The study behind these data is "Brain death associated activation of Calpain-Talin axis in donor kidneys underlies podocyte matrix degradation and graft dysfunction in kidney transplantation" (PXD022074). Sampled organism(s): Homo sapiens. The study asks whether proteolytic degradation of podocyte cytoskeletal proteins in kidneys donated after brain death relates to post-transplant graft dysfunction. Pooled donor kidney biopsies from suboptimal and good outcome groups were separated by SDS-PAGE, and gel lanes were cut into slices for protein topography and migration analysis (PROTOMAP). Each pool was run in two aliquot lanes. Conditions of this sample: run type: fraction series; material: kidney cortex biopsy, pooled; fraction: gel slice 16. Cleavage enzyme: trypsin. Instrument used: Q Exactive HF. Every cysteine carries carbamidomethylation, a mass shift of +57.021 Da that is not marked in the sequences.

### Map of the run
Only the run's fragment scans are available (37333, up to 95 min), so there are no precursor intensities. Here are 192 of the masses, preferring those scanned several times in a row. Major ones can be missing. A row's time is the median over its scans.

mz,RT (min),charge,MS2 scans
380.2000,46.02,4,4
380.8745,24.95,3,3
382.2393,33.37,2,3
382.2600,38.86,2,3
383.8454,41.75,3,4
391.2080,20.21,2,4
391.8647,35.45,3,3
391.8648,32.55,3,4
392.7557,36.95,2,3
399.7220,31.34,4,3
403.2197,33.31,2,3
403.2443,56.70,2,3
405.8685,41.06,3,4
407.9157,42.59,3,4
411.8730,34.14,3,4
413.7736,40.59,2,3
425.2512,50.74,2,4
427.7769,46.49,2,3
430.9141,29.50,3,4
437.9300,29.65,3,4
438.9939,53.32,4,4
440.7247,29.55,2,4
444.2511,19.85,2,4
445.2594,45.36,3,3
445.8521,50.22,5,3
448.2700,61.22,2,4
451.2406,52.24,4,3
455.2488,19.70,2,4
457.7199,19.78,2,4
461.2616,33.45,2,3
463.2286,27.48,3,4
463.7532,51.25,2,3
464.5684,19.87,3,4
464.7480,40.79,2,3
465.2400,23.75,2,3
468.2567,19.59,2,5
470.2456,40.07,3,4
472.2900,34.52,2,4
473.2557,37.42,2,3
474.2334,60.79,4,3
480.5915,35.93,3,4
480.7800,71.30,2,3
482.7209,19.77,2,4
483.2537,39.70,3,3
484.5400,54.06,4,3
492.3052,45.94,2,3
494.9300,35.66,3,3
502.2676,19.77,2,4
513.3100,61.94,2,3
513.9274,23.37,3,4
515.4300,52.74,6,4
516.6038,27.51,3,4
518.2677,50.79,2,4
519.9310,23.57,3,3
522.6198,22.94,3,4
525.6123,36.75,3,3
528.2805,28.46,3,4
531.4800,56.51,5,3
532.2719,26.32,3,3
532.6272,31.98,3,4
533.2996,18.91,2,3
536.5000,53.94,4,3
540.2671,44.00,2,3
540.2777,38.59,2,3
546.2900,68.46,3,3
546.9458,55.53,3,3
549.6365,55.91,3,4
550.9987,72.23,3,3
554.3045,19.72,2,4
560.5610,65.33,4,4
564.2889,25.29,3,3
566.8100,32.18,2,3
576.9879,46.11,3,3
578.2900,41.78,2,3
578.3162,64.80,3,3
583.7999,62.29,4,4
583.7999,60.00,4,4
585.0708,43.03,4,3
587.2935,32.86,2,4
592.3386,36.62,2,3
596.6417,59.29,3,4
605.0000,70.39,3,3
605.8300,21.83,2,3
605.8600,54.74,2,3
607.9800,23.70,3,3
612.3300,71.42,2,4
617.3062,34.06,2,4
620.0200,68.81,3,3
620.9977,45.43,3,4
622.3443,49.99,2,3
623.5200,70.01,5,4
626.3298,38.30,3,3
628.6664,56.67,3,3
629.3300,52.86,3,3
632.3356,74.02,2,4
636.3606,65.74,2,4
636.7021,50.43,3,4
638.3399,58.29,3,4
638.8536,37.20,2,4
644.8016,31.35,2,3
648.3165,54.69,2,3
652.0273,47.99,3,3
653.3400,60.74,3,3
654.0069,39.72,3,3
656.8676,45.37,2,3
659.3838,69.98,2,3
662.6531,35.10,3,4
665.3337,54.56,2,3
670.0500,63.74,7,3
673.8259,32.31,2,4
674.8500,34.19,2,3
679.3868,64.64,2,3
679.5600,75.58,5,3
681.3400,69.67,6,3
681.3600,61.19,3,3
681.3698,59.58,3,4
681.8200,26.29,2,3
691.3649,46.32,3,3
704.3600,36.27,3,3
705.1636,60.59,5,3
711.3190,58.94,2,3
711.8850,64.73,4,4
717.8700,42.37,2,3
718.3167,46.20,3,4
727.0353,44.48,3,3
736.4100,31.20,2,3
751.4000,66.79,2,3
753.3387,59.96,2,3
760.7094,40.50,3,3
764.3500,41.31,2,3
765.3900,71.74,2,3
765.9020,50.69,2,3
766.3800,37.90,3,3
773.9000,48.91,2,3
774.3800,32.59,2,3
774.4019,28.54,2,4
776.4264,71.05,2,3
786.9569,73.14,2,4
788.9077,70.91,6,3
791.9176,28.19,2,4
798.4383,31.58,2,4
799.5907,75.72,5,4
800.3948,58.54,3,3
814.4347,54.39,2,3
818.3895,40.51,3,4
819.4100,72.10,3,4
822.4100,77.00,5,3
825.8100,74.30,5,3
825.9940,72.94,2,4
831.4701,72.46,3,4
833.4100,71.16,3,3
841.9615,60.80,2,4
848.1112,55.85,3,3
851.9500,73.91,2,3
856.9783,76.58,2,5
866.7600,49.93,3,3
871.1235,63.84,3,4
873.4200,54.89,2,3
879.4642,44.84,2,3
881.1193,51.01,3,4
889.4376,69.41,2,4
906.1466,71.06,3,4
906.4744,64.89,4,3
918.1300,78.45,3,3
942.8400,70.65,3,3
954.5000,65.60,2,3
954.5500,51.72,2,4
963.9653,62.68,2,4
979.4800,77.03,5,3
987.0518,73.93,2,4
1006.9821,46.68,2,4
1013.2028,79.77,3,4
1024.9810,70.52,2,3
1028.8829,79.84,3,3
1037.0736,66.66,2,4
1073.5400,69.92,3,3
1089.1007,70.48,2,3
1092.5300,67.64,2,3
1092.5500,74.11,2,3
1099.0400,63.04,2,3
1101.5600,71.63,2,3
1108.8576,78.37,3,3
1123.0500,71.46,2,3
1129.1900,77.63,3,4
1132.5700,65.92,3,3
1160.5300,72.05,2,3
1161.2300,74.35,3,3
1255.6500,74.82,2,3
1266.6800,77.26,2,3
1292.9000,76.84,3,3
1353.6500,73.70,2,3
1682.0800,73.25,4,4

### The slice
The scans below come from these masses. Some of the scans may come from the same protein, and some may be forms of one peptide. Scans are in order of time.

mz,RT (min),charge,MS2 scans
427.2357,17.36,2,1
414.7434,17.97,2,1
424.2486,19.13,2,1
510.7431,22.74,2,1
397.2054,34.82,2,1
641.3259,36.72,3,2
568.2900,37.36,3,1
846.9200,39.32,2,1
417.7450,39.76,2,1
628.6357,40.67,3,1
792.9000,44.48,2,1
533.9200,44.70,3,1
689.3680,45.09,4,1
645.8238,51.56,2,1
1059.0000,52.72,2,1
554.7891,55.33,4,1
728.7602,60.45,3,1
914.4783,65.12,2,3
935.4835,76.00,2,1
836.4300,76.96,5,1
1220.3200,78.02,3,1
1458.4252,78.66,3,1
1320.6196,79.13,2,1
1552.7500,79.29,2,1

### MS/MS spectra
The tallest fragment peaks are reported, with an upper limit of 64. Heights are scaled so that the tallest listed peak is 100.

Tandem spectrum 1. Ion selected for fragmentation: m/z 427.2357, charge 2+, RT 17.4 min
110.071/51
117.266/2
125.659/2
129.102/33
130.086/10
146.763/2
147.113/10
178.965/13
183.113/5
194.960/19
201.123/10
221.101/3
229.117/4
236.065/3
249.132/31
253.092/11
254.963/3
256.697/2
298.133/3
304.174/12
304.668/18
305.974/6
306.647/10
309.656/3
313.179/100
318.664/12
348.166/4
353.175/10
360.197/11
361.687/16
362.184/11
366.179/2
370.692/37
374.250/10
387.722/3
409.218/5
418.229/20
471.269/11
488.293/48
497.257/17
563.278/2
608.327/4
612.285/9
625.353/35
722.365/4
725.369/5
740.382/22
Marked peaks: y1 (147.113); y3 (374.250); y4 (488.293); y5 (625.353); y5++ (313.179); y6 (740.382); y6++ (370.692); b2 (229.117); b3 (366.179); b5++ (318.664); y1-H2O (129.102); y1-NH3 (130.086); y4-NH3 (471.269); y5-NH3 (608.327); y5-NH3++ (304.668); y6-H2O (722.365); y6-H2O++ (361.687); y6-NH3++ (362.184); b3-H2O (348.166); b5-H2O++ (309.656); a2 (201.123); precursor-H2O++ (418.229); int DH (253.092); H immonium (110.071)
Match: LDHNRAK, firm, 99%
Source protein: Malate dehydrogenase, cytoplasmic (MDH1, P40925)

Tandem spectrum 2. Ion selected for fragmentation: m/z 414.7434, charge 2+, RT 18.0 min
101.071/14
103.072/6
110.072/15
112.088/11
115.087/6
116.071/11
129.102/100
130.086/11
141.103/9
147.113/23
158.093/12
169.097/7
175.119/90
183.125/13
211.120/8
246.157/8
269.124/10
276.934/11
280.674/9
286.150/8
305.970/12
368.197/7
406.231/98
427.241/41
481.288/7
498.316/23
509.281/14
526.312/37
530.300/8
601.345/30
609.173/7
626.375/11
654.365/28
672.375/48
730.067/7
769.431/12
Marked peaks: y1 (175.119); y4 (530.300); y5 (601.345); y6 (672.375); b4 (427.241); b5 (526.312); b6 (654.365); y1-NH3 (158.093); y2-NH3 (286.150); b2-NH3 (211.120); b5-NH3 (509.281); a5 (498.316); a6 (626.375); precursor-NH3++ (406.231); Q immonium (101.071); R-NH3 immonium (112.088)
Match: RAAQVQR, firm, 99%
Source protein: Caveolae-associated protein 3 (CAVIN3, Q969G5)

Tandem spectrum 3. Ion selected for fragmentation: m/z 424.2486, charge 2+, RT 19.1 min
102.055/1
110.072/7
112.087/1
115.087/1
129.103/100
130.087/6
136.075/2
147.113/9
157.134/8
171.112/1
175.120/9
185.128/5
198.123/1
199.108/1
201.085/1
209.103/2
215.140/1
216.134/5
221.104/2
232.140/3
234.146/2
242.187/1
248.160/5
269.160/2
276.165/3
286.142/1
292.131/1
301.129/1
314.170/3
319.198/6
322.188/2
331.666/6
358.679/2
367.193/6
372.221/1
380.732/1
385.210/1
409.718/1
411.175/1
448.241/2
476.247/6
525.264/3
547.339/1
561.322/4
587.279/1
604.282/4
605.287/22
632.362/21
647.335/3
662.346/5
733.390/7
Marked peaks: y1 (147.113); y2 (248.160); y3 (319.198); y4 (448.241); y5 (561.322); y6 (632.362); y7++ (380.732); b2 (216.134); y1-H2O (129.103); y1-NH3 (130.087); y7-NH3++ (372.221); b2-H2O (198.123); b2-NH3 (199.108); b3-H2O (269.160); int ALE (314.170); int ALEA (385.210); E immonium (102.055)
Match: SKALEATK, firm, 99%
Source protein: Aldo-keto reductase family 1 member C1 (AKR1C1, Q04828)

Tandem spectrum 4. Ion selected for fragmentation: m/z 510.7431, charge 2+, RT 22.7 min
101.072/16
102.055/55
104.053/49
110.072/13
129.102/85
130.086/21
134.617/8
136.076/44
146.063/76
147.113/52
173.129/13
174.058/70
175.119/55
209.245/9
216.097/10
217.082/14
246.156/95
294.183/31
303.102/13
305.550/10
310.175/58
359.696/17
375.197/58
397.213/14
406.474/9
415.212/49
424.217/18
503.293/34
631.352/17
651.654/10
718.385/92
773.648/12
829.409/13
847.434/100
Marked peaks: y1 (175.119); y2 (246.156); y3 (375.197); y4 (503.293); y5 (631.352); y6 (718.385); y6++ (359.696); y7 (847.434); y7++ (424.217); b1 (174.058); b2 (303.102); y7-H2O (829.409); y7-H2O++ (415.212); a1 (146.063); int SQ (216.097); int ES (217.082); Q immonium (101.072); E immonium (102.055); M immonium (104.053)
Match: [+42.0106]-MESQKEAR, firm, 99%
Source protein: tRNA-uridine aminocarboxypropyltransferase 2 (DTWD2, Q8NBA8)

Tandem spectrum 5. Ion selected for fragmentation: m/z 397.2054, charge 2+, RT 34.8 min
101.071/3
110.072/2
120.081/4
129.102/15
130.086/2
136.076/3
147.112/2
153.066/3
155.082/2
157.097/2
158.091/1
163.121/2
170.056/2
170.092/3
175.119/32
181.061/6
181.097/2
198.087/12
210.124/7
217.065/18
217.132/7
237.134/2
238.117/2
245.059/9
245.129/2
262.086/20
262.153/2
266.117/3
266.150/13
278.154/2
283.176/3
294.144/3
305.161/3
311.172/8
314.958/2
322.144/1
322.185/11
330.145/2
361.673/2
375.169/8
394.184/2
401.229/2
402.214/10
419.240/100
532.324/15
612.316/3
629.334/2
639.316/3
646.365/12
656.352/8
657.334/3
Marked peaks: y1 (175.119); y2 (322.185); y3 (419.240); y6 (646.365); b4 (375.169); y1-NH3 (158.091); y2-NH3 (305.161); y3-H2O (401.229); y3-NH3 (402.214); y6-NH3 (629.334); b4-CH4SO (311.172); int PF-CO (217.132); int PF (245.129); F immonium (120.081)
Match: M[+15.9949]GAVPFR, tentative, 40%; M[+15.9949]GAVFPR, speculative, 30%; another sequence or form, speculative, 30%
The peaks leave doubt about the order of one residue pair.

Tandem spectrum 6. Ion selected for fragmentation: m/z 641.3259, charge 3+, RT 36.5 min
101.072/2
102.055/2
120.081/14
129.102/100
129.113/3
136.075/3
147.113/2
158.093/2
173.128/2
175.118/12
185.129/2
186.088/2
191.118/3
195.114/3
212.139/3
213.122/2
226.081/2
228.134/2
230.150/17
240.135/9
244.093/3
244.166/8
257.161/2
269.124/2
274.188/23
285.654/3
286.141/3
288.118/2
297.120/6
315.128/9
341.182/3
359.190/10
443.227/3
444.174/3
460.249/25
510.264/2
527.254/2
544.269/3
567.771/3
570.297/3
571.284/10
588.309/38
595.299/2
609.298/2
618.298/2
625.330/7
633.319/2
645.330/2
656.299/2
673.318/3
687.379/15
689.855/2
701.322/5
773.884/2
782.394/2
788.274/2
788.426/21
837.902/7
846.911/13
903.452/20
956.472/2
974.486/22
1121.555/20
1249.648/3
Marked peaks: y1 (175.118); y2 (274.188); y4 (460.249); y5 (588.309); y6 (687.379); y7 (788.426); y8 (903.452); y9 (974.486); y10 (1121.555); y11 (1249.648); y11++ (625.330); y12++ (689.855); y14++ (782.394); y15++ (846.911); b2 (230.150); b3 (359.190); b5 (544.269); b6 (673.318); b9++ (510.264); b10++ (567.771); b11++ (618.298); y1-NH3 (158.093); y2-NH3 (257.161); y4-NH3 (443.227); y5-H2O (570.297); y5-NH3 (571.284); y5-H2O++ (285.654); y5-NH3++ (286.141); y9-H2O (956.472); y14-NH3++ (773.884); y15-H2O++ (837.902); b2-H2O (212.139); b2-NH3 (213.122); b3-H2O (341.182); b5-NH3 (527.254); b11-H2O++ (609.298); int NA (186.088); int EN-H2O (226.081); int VQ (228.134); int EN (244.093); int ADT (288.118); int ENA-H2O (297.120); int ENA (315.128); int ENAE (444.174); Q immonium (101.072); E immonium (102.055); F immonium (120.081); R immonium (129.113)
Match: TKENAEKFADTVQGEVR, firm, 99%
Source protein: Ketimine reductase mu-crystallin (CRYM, Q14894)

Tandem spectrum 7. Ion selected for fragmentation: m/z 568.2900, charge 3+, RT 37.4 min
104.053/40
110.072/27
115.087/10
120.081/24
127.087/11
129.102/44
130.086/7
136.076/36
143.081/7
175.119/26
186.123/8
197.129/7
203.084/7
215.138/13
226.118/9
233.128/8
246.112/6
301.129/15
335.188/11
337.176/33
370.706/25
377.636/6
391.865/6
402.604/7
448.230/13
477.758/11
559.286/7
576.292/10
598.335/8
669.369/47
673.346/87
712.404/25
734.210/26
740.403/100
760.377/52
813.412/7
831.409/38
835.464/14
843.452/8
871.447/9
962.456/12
Marked peaks: y1 (175.119); y3 (448.230); y4 (576.292); y5 (673.346); y5++ (337.176); y6 (760.377); y7 (831.409); y8 (962.456); b6 (598.335); b7 (669.369); b7++ (335.188); b8 (740.403); b8++ (370.706); b9 (871.447); y7-H2O (813.412); a9 (843.452); int AA-CO (115.087); int AA (143.081); int AM (203.084); int PQ (226.118); M immonium (104.053)
Match: ARSPSVAAMASPQLCR with an M+1 precursor, firm, 99%
Source protein: Isoform 2 of 3-mercaptopyruvate sulfurtransferase (MPST, P25325-2)

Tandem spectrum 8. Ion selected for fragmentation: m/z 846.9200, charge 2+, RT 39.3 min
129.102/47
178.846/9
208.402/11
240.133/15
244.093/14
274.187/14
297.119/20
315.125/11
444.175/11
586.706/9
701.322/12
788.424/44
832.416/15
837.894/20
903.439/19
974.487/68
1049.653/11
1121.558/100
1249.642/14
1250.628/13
Compared with scan 6, this peptide measures about 229.13 Da lighter. The peaks in common include that scan's y2, y7, y8, y9, y10 and y11.
Marked peaks: y2 (274.187); y7 (788.424); y8 (903.439); y9 (974.487); y10 (1121.558); y11 (1249.642); b2 (244.093); b3 (315.125); b4 (444.175); b3-H2O (297.119); b6-H2O (701.322); precursor-H2O++ (837.894)
Match: ENAEKFADTVQGEVR, good, 90%
Source protein: Ketimine reductase mu-crystallin (CRYM, Q14894)

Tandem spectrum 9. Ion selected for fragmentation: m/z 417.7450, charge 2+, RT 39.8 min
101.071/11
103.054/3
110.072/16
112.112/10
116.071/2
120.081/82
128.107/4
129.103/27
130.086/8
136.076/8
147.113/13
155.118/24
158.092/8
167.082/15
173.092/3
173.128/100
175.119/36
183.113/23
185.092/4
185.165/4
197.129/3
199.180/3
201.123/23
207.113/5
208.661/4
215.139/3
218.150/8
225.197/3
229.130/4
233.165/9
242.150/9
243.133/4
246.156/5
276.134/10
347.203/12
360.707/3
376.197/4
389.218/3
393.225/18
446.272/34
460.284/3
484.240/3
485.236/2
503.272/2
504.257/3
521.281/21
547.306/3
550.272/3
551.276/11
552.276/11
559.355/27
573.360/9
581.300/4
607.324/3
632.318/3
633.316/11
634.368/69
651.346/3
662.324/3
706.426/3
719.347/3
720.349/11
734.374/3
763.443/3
Marked peaks: y1 (175.119); y2 (246.156); y3 (347.203); y4 (446.272); y5 (559.355); y6 (706.426); y7 (763.443); b3 (276.134); b4 (389.218); y1-NH3 (158.092); y2-NH3 (229.130); a2 (101.071); F immonium (120.081)
Match: AGFLVTAR, firm, 99%
Source protein: SH3 domain-containing YSC84-like protein 1 (SH3YL1, Q96HL8)

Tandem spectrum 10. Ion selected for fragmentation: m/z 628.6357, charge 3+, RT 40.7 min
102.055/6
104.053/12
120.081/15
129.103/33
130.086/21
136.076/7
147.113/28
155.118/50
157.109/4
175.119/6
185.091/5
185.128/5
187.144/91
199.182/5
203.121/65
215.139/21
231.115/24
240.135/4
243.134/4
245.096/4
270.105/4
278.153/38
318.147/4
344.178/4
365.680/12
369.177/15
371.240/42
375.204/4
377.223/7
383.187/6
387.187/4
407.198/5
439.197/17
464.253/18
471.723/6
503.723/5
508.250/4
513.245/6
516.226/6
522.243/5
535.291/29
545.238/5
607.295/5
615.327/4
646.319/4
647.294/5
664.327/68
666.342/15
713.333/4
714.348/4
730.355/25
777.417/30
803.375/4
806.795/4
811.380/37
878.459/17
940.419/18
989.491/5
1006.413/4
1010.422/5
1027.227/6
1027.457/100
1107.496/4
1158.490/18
Marked peaks: y1 (147.113); y2 (278.153); y3 (377.223); y4 (464.253); y5 (535.291); y6 (664.327); y7 (777.417); y8 (878.459); b2 (215.139); b3 (371.240); b5 (615.327); b6 (730.355); b6++ (365.680); b7++ (439.197); b8++ (503.723); y1-H2O (129.103); y1-NH3 (130.086); y6-H2O (646.319); y9-H2O (989.491); b6-NH3 (713.333); b9-H2O++ (545.238); a2 (187.144); int VM-CO (203.121); int VM (231.115); int IE (243.134); int PM[+15.9949] (245.096); int SVM (318.147); int ETI (344.178); int EASV (387.187); int RPM[+15.9949]D (516.226); E immonium (102.055); M immonium (104.053)
Match: TIRPM[+15.9949]DM[+15.9949]ETIEASVMK, firm, 99%
Source protein: Pyruvate dehydrogenase E1 component subunit beta, mitochondrial (PDHB, P11177)

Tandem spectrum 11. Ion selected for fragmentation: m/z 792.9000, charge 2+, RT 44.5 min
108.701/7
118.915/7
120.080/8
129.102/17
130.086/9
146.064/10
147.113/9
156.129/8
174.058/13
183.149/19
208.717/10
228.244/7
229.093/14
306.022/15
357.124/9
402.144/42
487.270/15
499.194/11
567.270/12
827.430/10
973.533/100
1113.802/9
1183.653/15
Marked peaks: y1 (147.113); y9 (973.533); y9++ (487.270); y11 (1183.653); b1 (174.058); b3 (402.144); b4 (499.194); y1-H2O (129.102); y1-NH3 (130.086); a1 (146.064); int NN (229.093)
Match: [+42.0106]-MNNPIPSNLKSEAK, good, 90%
Source protein: SH3 domain-containing YSC84-like protein 1 (SH3YL1, Q96HL8)

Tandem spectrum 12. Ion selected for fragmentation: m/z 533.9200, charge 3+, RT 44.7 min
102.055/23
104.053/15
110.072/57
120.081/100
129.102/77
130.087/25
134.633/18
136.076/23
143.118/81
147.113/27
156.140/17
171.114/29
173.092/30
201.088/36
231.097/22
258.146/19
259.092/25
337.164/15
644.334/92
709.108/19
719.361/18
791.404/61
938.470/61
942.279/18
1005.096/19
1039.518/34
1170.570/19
Marked peaks: y1 (147.113); y5 (644.334); y6 (791.404); y7 (938.470); y8 (1039.518); y9 (1170.570); b2 (171.114); y1-H2O (129.102); y1-NH3 (130.087); y2-H2O (258.146); a2 (143.118); int AE-CO (173.092); int AE (201.088); int EE-CO (231.097); int EE (259.092); E immonium (102.055); M immonium (104.053); F immonium (120.081)
Match: VAEEMTFFPRDEK with an M+1 precursor, firm, 99%
Source protein: Torsin-1B (TOR1B, O14657)

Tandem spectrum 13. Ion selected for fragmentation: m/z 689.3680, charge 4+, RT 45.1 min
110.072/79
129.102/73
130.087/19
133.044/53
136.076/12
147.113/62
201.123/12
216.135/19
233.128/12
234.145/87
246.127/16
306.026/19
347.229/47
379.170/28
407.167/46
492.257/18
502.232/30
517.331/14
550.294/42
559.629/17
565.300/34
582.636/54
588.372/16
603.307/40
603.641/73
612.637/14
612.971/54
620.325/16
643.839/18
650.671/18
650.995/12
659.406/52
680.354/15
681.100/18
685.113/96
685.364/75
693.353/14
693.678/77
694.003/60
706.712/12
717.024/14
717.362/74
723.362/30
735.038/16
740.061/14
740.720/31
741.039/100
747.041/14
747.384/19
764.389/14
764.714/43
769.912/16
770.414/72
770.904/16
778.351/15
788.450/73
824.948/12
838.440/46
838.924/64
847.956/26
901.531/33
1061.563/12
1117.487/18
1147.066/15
Marked peaks: y1 (147.113); y2 (234.145); y3 (347.229); y5 (517.331); y6 (588.372); y7 (659.406); y8 (788.450); y9 (901.531); y10 (1061.563); y16++ (847.956); y21+++ (740.061); b16+++ (565.300); y1-H2O (129.102); y1-NH3 (130.087); y2-H2O (216.135); b4-NH3 (407.167); b12-NH3++ (643.839); b15-H2O++ (769.912); b15-NH3++ (770.414); b16-H2O++ (838.440); b16-NH3++ (838.924); precursor-NH3++++ (685.113); int TV (201.123); H immonium (110.072); C(cam) immonium (133.044); precursor-NH3++++ iso1 (685.364)
Match: QGTHITVVSHSRPVGHCLEAAAVLSK, good, 90%
Source protein: Pyruvate dehydrogenase E1 component subunit beta, mitochondrial (PDHB, P11177)

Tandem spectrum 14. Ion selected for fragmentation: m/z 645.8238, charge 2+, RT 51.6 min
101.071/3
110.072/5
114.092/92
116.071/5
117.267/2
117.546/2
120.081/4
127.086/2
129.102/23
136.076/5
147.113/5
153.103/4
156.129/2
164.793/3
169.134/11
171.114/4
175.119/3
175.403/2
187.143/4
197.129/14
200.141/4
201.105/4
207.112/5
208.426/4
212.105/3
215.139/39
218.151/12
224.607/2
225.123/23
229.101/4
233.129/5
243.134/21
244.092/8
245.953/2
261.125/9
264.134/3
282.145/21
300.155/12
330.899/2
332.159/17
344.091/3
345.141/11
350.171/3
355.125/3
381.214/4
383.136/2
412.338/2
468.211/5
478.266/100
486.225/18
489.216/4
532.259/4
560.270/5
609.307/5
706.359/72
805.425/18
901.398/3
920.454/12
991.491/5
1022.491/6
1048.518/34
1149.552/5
Marked peaks: y1 (147.113); y2 (218.151); y3 (381.214); y4 (478.266); y5 (609.307); y6 (706.359); y7 (805.425); y8 (920.454); y9 (991.491); y10 (1048.518); y11 (1149.552); b2 (243.134); b3 (300.155); b5 (486.225); y1-H2O (129.102); y2-H2O (200.141); b2-H2O (225.123); b3-H2O (282.145); b5-H2O (468.211); a1 (114.092); a2 (215.139); int VP-CO (169.134); int VP (197.129); int PM-CO (201.105); int PM (229.101); int PY-CO (233.129); int GAD (244.092); int PY (261.125); int PYA (332.159); int TGAD (345.141); int PMPY (489.216); Y immonium (136.076)
Match: [+42.0106]-VTGADVPMPYAK, good, 85%; another sequence or form, speculative, 15%
Source protein: Pyruvate dehydrogenase E1 component subunit beta, mitochondrial (PDHB, P11177)

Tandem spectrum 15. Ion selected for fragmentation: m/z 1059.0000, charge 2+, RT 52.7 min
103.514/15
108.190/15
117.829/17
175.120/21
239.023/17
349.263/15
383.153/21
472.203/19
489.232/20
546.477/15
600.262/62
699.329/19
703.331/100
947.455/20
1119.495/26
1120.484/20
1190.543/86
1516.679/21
Marked peaks: no assignments
Match: unidentified

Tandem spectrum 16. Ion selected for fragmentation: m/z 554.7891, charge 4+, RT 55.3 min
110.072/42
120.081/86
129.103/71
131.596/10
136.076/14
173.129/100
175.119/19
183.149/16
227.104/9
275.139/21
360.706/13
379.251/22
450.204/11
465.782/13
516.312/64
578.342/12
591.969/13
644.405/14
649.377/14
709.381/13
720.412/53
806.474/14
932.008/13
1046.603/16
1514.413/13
Marked peaks: y1 (175.119); y4 (578.342); y5 (649.377); y6 (720.412); y8++ (465.782); y15+++ (591.969); a2 (173.129); H immonium (110.072); F immonium (120.081); Y immonium (136.076)
Match: TVLEHYALEDDPLAAFKQR, good, 90%
Source protein: Mitochondrial import inner membrane translocase subunit TIM50 (TIMM50, Q3ZCQ8)

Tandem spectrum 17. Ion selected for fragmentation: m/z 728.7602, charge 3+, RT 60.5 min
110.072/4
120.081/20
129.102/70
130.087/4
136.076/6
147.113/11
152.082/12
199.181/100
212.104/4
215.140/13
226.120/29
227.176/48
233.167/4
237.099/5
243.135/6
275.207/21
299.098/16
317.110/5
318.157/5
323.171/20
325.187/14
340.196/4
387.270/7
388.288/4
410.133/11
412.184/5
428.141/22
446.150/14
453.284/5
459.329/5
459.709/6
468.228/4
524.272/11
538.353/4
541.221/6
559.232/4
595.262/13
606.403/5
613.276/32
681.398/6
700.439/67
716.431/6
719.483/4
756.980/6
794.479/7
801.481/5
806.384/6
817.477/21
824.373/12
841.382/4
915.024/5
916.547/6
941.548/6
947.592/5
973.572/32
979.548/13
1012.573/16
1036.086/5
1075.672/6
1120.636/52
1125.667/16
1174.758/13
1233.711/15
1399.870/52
Marked peaks: y1 (147.113); y2 (275.207); y3 (388.288); y4 (459.329); y5 (606.403); y6 (719.483); y8 (947.592); y9++ (538.353); y10 (1174.758); y12 (1399.870); y12++ (700.439); y13++ (756.980); y16++ (915.024); y17++ (979.548); y18++ (1036.086); b2 (227.176); y1-H2O (129.102); y1-NH3 (130.087); a2 (199.181); int LE-CO (215.140); int PQ (226.120); int LE (243.135); int DNS-H2O (299.098); int DNS (317.110); int PQV (325.187); int EDNS (446.150); int PQVK (453.284); int PQVKDI (681.398); F immonium (120.081)
Match: ILEDNSIPQVKDIIFAIKK, firm, 99%
Source protein: Pyruvate dehydrogenase E1 component subunit beta, mitochondrial (PDHB, P11177)

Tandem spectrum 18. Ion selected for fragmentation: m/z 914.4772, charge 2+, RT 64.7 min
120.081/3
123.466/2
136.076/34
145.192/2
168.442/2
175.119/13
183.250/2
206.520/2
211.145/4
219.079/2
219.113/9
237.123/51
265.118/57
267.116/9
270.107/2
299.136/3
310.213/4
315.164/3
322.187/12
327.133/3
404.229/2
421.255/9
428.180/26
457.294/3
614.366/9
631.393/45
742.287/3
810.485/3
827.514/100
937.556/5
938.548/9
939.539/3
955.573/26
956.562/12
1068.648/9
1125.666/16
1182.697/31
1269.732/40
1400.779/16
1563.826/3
Marked peaks: y1 (175.119); y2 (322.187); y3 (421.255); y5 (631.393); y7 (827.514); y8 (955.573); y9 (1068.648); y10 (1125.666); y11 (1182.697); y12 (1269.732); y13 (1400.779); y14 (1563.826); b2 (265.118); b3 (428.180); y3-NH3 (404.229); y5-NH3 (614.366); y7-NH3 (810.485); y8-NH3 (938.548); b7-H2O (742.287); a2 (237.123); int PI (211.145); int MS (219.079); int YY-CO (299.136); int VPI (310.213); int SGGL (315.164); int YY (327.133); F immonium (120.081); Y immonium (136.076)
Match: TYYMSGGLQPVPIVFR, firm, 99%
Source protein: Pyruvate dehydrogenase E1 component subunit beta, mitochondrial (PDHB, P11177)

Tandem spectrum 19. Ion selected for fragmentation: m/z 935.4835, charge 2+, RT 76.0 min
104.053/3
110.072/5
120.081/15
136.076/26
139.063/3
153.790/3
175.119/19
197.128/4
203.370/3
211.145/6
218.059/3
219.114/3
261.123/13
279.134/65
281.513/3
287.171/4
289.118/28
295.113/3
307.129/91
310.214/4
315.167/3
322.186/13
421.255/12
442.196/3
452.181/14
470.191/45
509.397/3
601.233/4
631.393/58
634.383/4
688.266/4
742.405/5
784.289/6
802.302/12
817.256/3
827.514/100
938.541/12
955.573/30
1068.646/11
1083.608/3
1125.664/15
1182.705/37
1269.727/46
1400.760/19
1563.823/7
Against scan 18, this peptide measures about 42.01 Da heavier. The peaks in common include that scan's y7, y8, y9, y10, y11, y12, y13 and y14. Shifted by that mass: that scan's b2 to 307.129, b3 to 470.191.
Marked peaks: y1 (175.119); y2 (322.186); y3 (421.255); y5 (631.393); y7 (827.514); y8 (955.573); y9 (1068.646); y10 (1125.664); y11 (1182.705); y12 (1269.727); y13 (1400.760); y14 (1563.823); b2 (307.129); b3 (470.191); b4 (601.233); b5 (688.266); b7 (802.302); y8-NH3 (938.541); b2-H2O (289.118); b3-H2O (452.181); b7-H2O (784.289); a2 (279.134); a3 (442.196); int PV (197.128); int PI (211.145); int YM (295.113); int VPI (310.214); int SGGL (315.167); M immonium (104.053); F immonium (120.081); Y immonium (136.076)
Match: [+42.0106]-TYYMSGGLQPVPIVFR, good, 85%; another sequence or form, speculative, 15%
Source protein: Pyruvate dehydrogenase E1 component subunit beta, mitochondrial (PDHB, P11177)

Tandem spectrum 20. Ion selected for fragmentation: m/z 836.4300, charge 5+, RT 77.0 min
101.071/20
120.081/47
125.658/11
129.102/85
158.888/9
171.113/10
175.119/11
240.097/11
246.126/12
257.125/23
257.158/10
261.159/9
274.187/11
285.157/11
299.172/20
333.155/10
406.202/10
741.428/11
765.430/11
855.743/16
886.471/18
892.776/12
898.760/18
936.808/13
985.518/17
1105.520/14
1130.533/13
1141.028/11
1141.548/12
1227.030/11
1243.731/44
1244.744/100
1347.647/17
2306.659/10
Marked peaks: y1 (175.119); y2 (274.187); y6 (765.430); y17++ (1105.520); y18++ (1141.028); y21+++ (855.743); b2 (261.159); b8 (886.471); b9 (985.518); y2-NH3 (257.158); int GVQ (285.157); int VQA (299.172); Q immonium (101.071); F immonium (120.081)
Match: FLKPPSSEVLCILGAGVQAYSHYEIFTEQFSFKEVR with an M+1 precursor, tentative, 60%; FLKPPSSEVLCILGAGVQ[+0.9840]AYSHYEIFTEQFSFKEVR, speculative, 25%; FLKPPSSEVLCILGAGVQAYSHYEIFTEQ[+0.9840]FSFKEVR, speculative, 5%
The 1 Da shift has two readings: isotope or deamidation.
Source protein: Ketimine reductase mu-crystallin (CRYM, Q14894)

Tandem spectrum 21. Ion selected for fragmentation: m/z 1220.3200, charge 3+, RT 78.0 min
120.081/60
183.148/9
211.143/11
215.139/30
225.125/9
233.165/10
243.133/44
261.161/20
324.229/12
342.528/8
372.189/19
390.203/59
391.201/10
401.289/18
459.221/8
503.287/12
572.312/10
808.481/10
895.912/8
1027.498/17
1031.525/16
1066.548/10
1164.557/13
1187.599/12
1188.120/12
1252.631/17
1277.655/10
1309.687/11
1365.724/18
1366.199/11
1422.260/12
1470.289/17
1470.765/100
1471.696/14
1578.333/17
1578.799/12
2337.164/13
Marked peaks: y3 (401.289); y17++ (1031.525); y20++ (1188.120); y21++ (1252.631); y23++ (1365.724); y24++ (1422.260); y25++ (1470.765); y27++ (1578.333); b2 (243.133); b3 (390.203); b4 (503.287); b2-H2O (225.125); b3-H2O (372.189); b5-H2O (572.312); a2 (215.139); int PI-CO (183.148); int PI (211.143); int IF-CO (233.165); int IF (261.161); int PIL (324.229); F immonium (120.081)
Match: EIFLSQPILLELEAPLKICGDIHGQ[+0.9840]YYDLLR with an M+1 precursor, good, 85%; another sequence or form, speculative, 15%
Source protein: Serine/threonine-protein phosphatase PP1-alpha catalytic subunit (PPP1CA, P62136) (or a close relative)

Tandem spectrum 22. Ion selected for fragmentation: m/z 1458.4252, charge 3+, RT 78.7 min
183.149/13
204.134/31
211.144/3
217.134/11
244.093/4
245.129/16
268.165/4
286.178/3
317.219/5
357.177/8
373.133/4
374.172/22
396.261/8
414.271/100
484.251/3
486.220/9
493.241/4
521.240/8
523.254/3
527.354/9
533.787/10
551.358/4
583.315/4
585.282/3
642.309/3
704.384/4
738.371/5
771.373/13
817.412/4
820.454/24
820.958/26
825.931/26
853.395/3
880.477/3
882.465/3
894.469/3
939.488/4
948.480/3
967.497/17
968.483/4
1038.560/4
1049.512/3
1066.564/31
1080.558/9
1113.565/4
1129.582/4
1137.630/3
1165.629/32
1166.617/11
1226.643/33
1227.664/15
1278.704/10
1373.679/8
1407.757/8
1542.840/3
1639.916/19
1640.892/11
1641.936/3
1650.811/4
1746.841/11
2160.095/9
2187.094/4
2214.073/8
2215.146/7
Marked peaks: y2 (204.134); y3 (317.219); y4 (414.271); y5 (527.354); y14 (1542.840); y15 (1639.916); y15++ (820.454); y19++ (1080.558); b7 (771.373); b9 (967.497); b9++ (484.251); b10 (1066.564); b10++ (533.787); b11 (1165.629); b11++ (583.315); b12 (1278.704); b13 (1407.757); b13++ (704.384); b15++ (825.931); b16++ (882.465); y4-H2O (396.261); b15-NH3++ (817.412); b17-NH3++ (939.488); b19-NH3++ (1049.512); a11 (1137.630); int IP-CO (183.149); int IP (211.144); int PF-CO (217.134); int EN (244.093); int PF (245.129); int PIG (268.165); int LEN (357.177); int ENE (373.133); int ELM (374.172); int LENE (486.220); int PFEF (521.240); int PPEAQ (523.254); y15++ iso1 (820.958)
Match: SAIRDNNPVVVLENELMYGVPFEFPPEAQSKDFLIPIGK, good, 90%
Source protein: Pyruvate dehydrogenase E1 component subunit beta, mitochondrial (PDHB, P11177)

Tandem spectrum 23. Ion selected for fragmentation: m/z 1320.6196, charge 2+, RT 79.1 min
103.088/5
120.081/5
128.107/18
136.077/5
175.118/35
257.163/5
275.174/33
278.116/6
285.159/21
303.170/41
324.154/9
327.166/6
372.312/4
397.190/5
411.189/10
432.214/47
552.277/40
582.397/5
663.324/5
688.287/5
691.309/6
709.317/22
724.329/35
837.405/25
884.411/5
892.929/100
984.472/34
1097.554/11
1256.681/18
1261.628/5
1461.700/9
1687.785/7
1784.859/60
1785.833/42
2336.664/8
Marked peaks: y1 (175.118); y4 (552.277); y6 (724.329); y7 (837.405); y8 (984.472); y9 (1097.554); y12 (1461.700); y14 (1687.785); y15 (1784.859); y15++ (892.929); b2 (303.170); b3 (432.214); b6 (709.317); y15-NH3++ (884.411); b2-H2O (285.159); b6-H2O (691.309); b15-H2O (1785.833); a1 (128.107); a2 (275.174); int PPE (324.154); int PPES (411.189); F immonium (120.081); Y immonium (136.077)
Match: [+42.0106]-LFEYGGFPPESNYLFLGDYVDR, good, 85%; another sequence or form, speculative, 15%
Source protein: Serine/threonine-protein phosphatase PP1-alpha catalytic subunit (PPP1CA, P62136) (or a close relative)

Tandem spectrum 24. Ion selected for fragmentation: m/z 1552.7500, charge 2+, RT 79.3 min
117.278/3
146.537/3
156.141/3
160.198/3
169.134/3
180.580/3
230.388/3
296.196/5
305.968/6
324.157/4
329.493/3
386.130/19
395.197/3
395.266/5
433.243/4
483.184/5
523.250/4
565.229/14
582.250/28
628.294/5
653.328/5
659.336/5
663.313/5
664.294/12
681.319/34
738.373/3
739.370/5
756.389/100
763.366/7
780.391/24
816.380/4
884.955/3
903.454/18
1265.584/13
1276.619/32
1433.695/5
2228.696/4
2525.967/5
Marked peaks: y4 (433.243); y6 (659.336); y7 (756.389); y8 (903.454); y11 (1276.619); b3 (386.130); b4 (483.184); b5 (582.250); b6 (681.319); b7 (780.391); y7-H2O (738.373); b5-NH3 (565.229); b6-H2O (663.313); b6-NH3 (664.294); b7-NH3 (763.366); a6 (653.328); int PVV (296.196); int PPE (324.157); int PVVV (395.266); int PPEAQ (523.250)
Match: [+42.0106]-DNNPVVVLENELMYGVPFEFPPEAQSK, speculative, 35%; another sequence or form, fair, 65%
Source protein: Pyruvate dehydrogenase E1 component subunit beta, mitochondrial (PDHB, P11177), if the peptide is right

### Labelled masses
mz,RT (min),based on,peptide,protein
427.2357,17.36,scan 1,LDHNRAK,MDH1
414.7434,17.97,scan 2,RAAQVQR,CAVIN3
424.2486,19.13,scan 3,SKALEATK,AKR1C1
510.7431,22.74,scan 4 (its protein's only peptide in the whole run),[+42.0106]-MESQKEAR,DTWD2 (rests on one peptide)
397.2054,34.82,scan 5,M[+15.9949]GAVPFR (only a guess),-
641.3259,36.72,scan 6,TKENAEKFADTVQGEVR,CRYM
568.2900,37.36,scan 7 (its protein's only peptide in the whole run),ARSPSVAAMASPQLCR with an M+1 precursor,MPST (rests on one peptide)
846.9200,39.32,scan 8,ENAEKFADTVQGEVR,CRYM
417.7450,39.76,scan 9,AGFLVTAR,SH3YL1
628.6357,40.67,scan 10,TIRPM[+15.9949]DM[+15.9949]ETIEASVMK,PDHB
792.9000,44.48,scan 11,[+42.0106]-MNNPIPSNLKSEAK,SH3YL1
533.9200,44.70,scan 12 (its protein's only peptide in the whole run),VAEEMTFFPRDEK with an M+1 precursor,TOR1B (rests on one peptide)
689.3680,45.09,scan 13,QGTHITVVSHSRPVGHCLEAAAVLSK,PDHB
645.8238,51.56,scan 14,[+42.0106]-VTGADVPMPYAK,PDHB
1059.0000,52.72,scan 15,no label,-
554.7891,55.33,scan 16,TVLEHYALEDDPLAAFKQR,TIMM50
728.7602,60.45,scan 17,ILEDNSIPQVKDIIFAIKK,PDHB
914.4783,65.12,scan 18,TYYMSGGLQPVPIVFR,PDHB
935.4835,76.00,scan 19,[+42.0106]-TYYMSGGLQPVPIVFR,PDHB
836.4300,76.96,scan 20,FLKPPSSEVLCILGAGVQAYSHYEIFTEQFSFKEVR with an M+1 precursor (uncertain),CRYM
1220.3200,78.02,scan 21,EIFLSQPILLELEAPLKICGDIHGQ[+0.9840]YYDLLR with an M+1 precursor,PPP1CA (or a close relative)
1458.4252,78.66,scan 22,SAIRDNNPVVVLENELMYGVPFEFPPEAQSKDFLIPIGK,PDHB
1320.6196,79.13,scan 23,[+42.0106]-LFEYGGFPPESNYLFLGDYVDR,PPP1CA (or a close relative)
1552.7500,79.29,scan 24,[+42.0106]-DNNPVVVLENELMYGVPFEFPPEAQSK (only a guess),"PDHB, if the peptide is right"

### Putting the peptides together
- Scans 6, 8 and 20: 3 peptides of Ketimine reductase mu-crystallin (CRYM, Q14894). These scans cover residues 130-165 and 170-186 of its 314 residues.
- Scans 9 and 11: 2 peptides of SH3 domain-containing YSC84-like protein 1 (SH3YL1, Q96HL8). These scans cover residues 1-14 and 55-62 of its 342 residues.
- Scans 10, 13, 14, 17, 18, 19 and 22: 6 peptides of Pyruvate dehydrogenase E1 component subunit beta, mitochondrial (PDHB, P11177). These scans cover residues 130-145, 189-227, 233-258, 270-285 and 325-355 of its 359 residues. Scan 24 may belong here too.
- Scans 21 and 23: 2 peptides of Serine/threonine-protein phosphatase PP1-alpha catalytic subunit (PPP1CA, P62136). These scans cover residues 44-96 of its 330 residues. Each could also come from a close relative.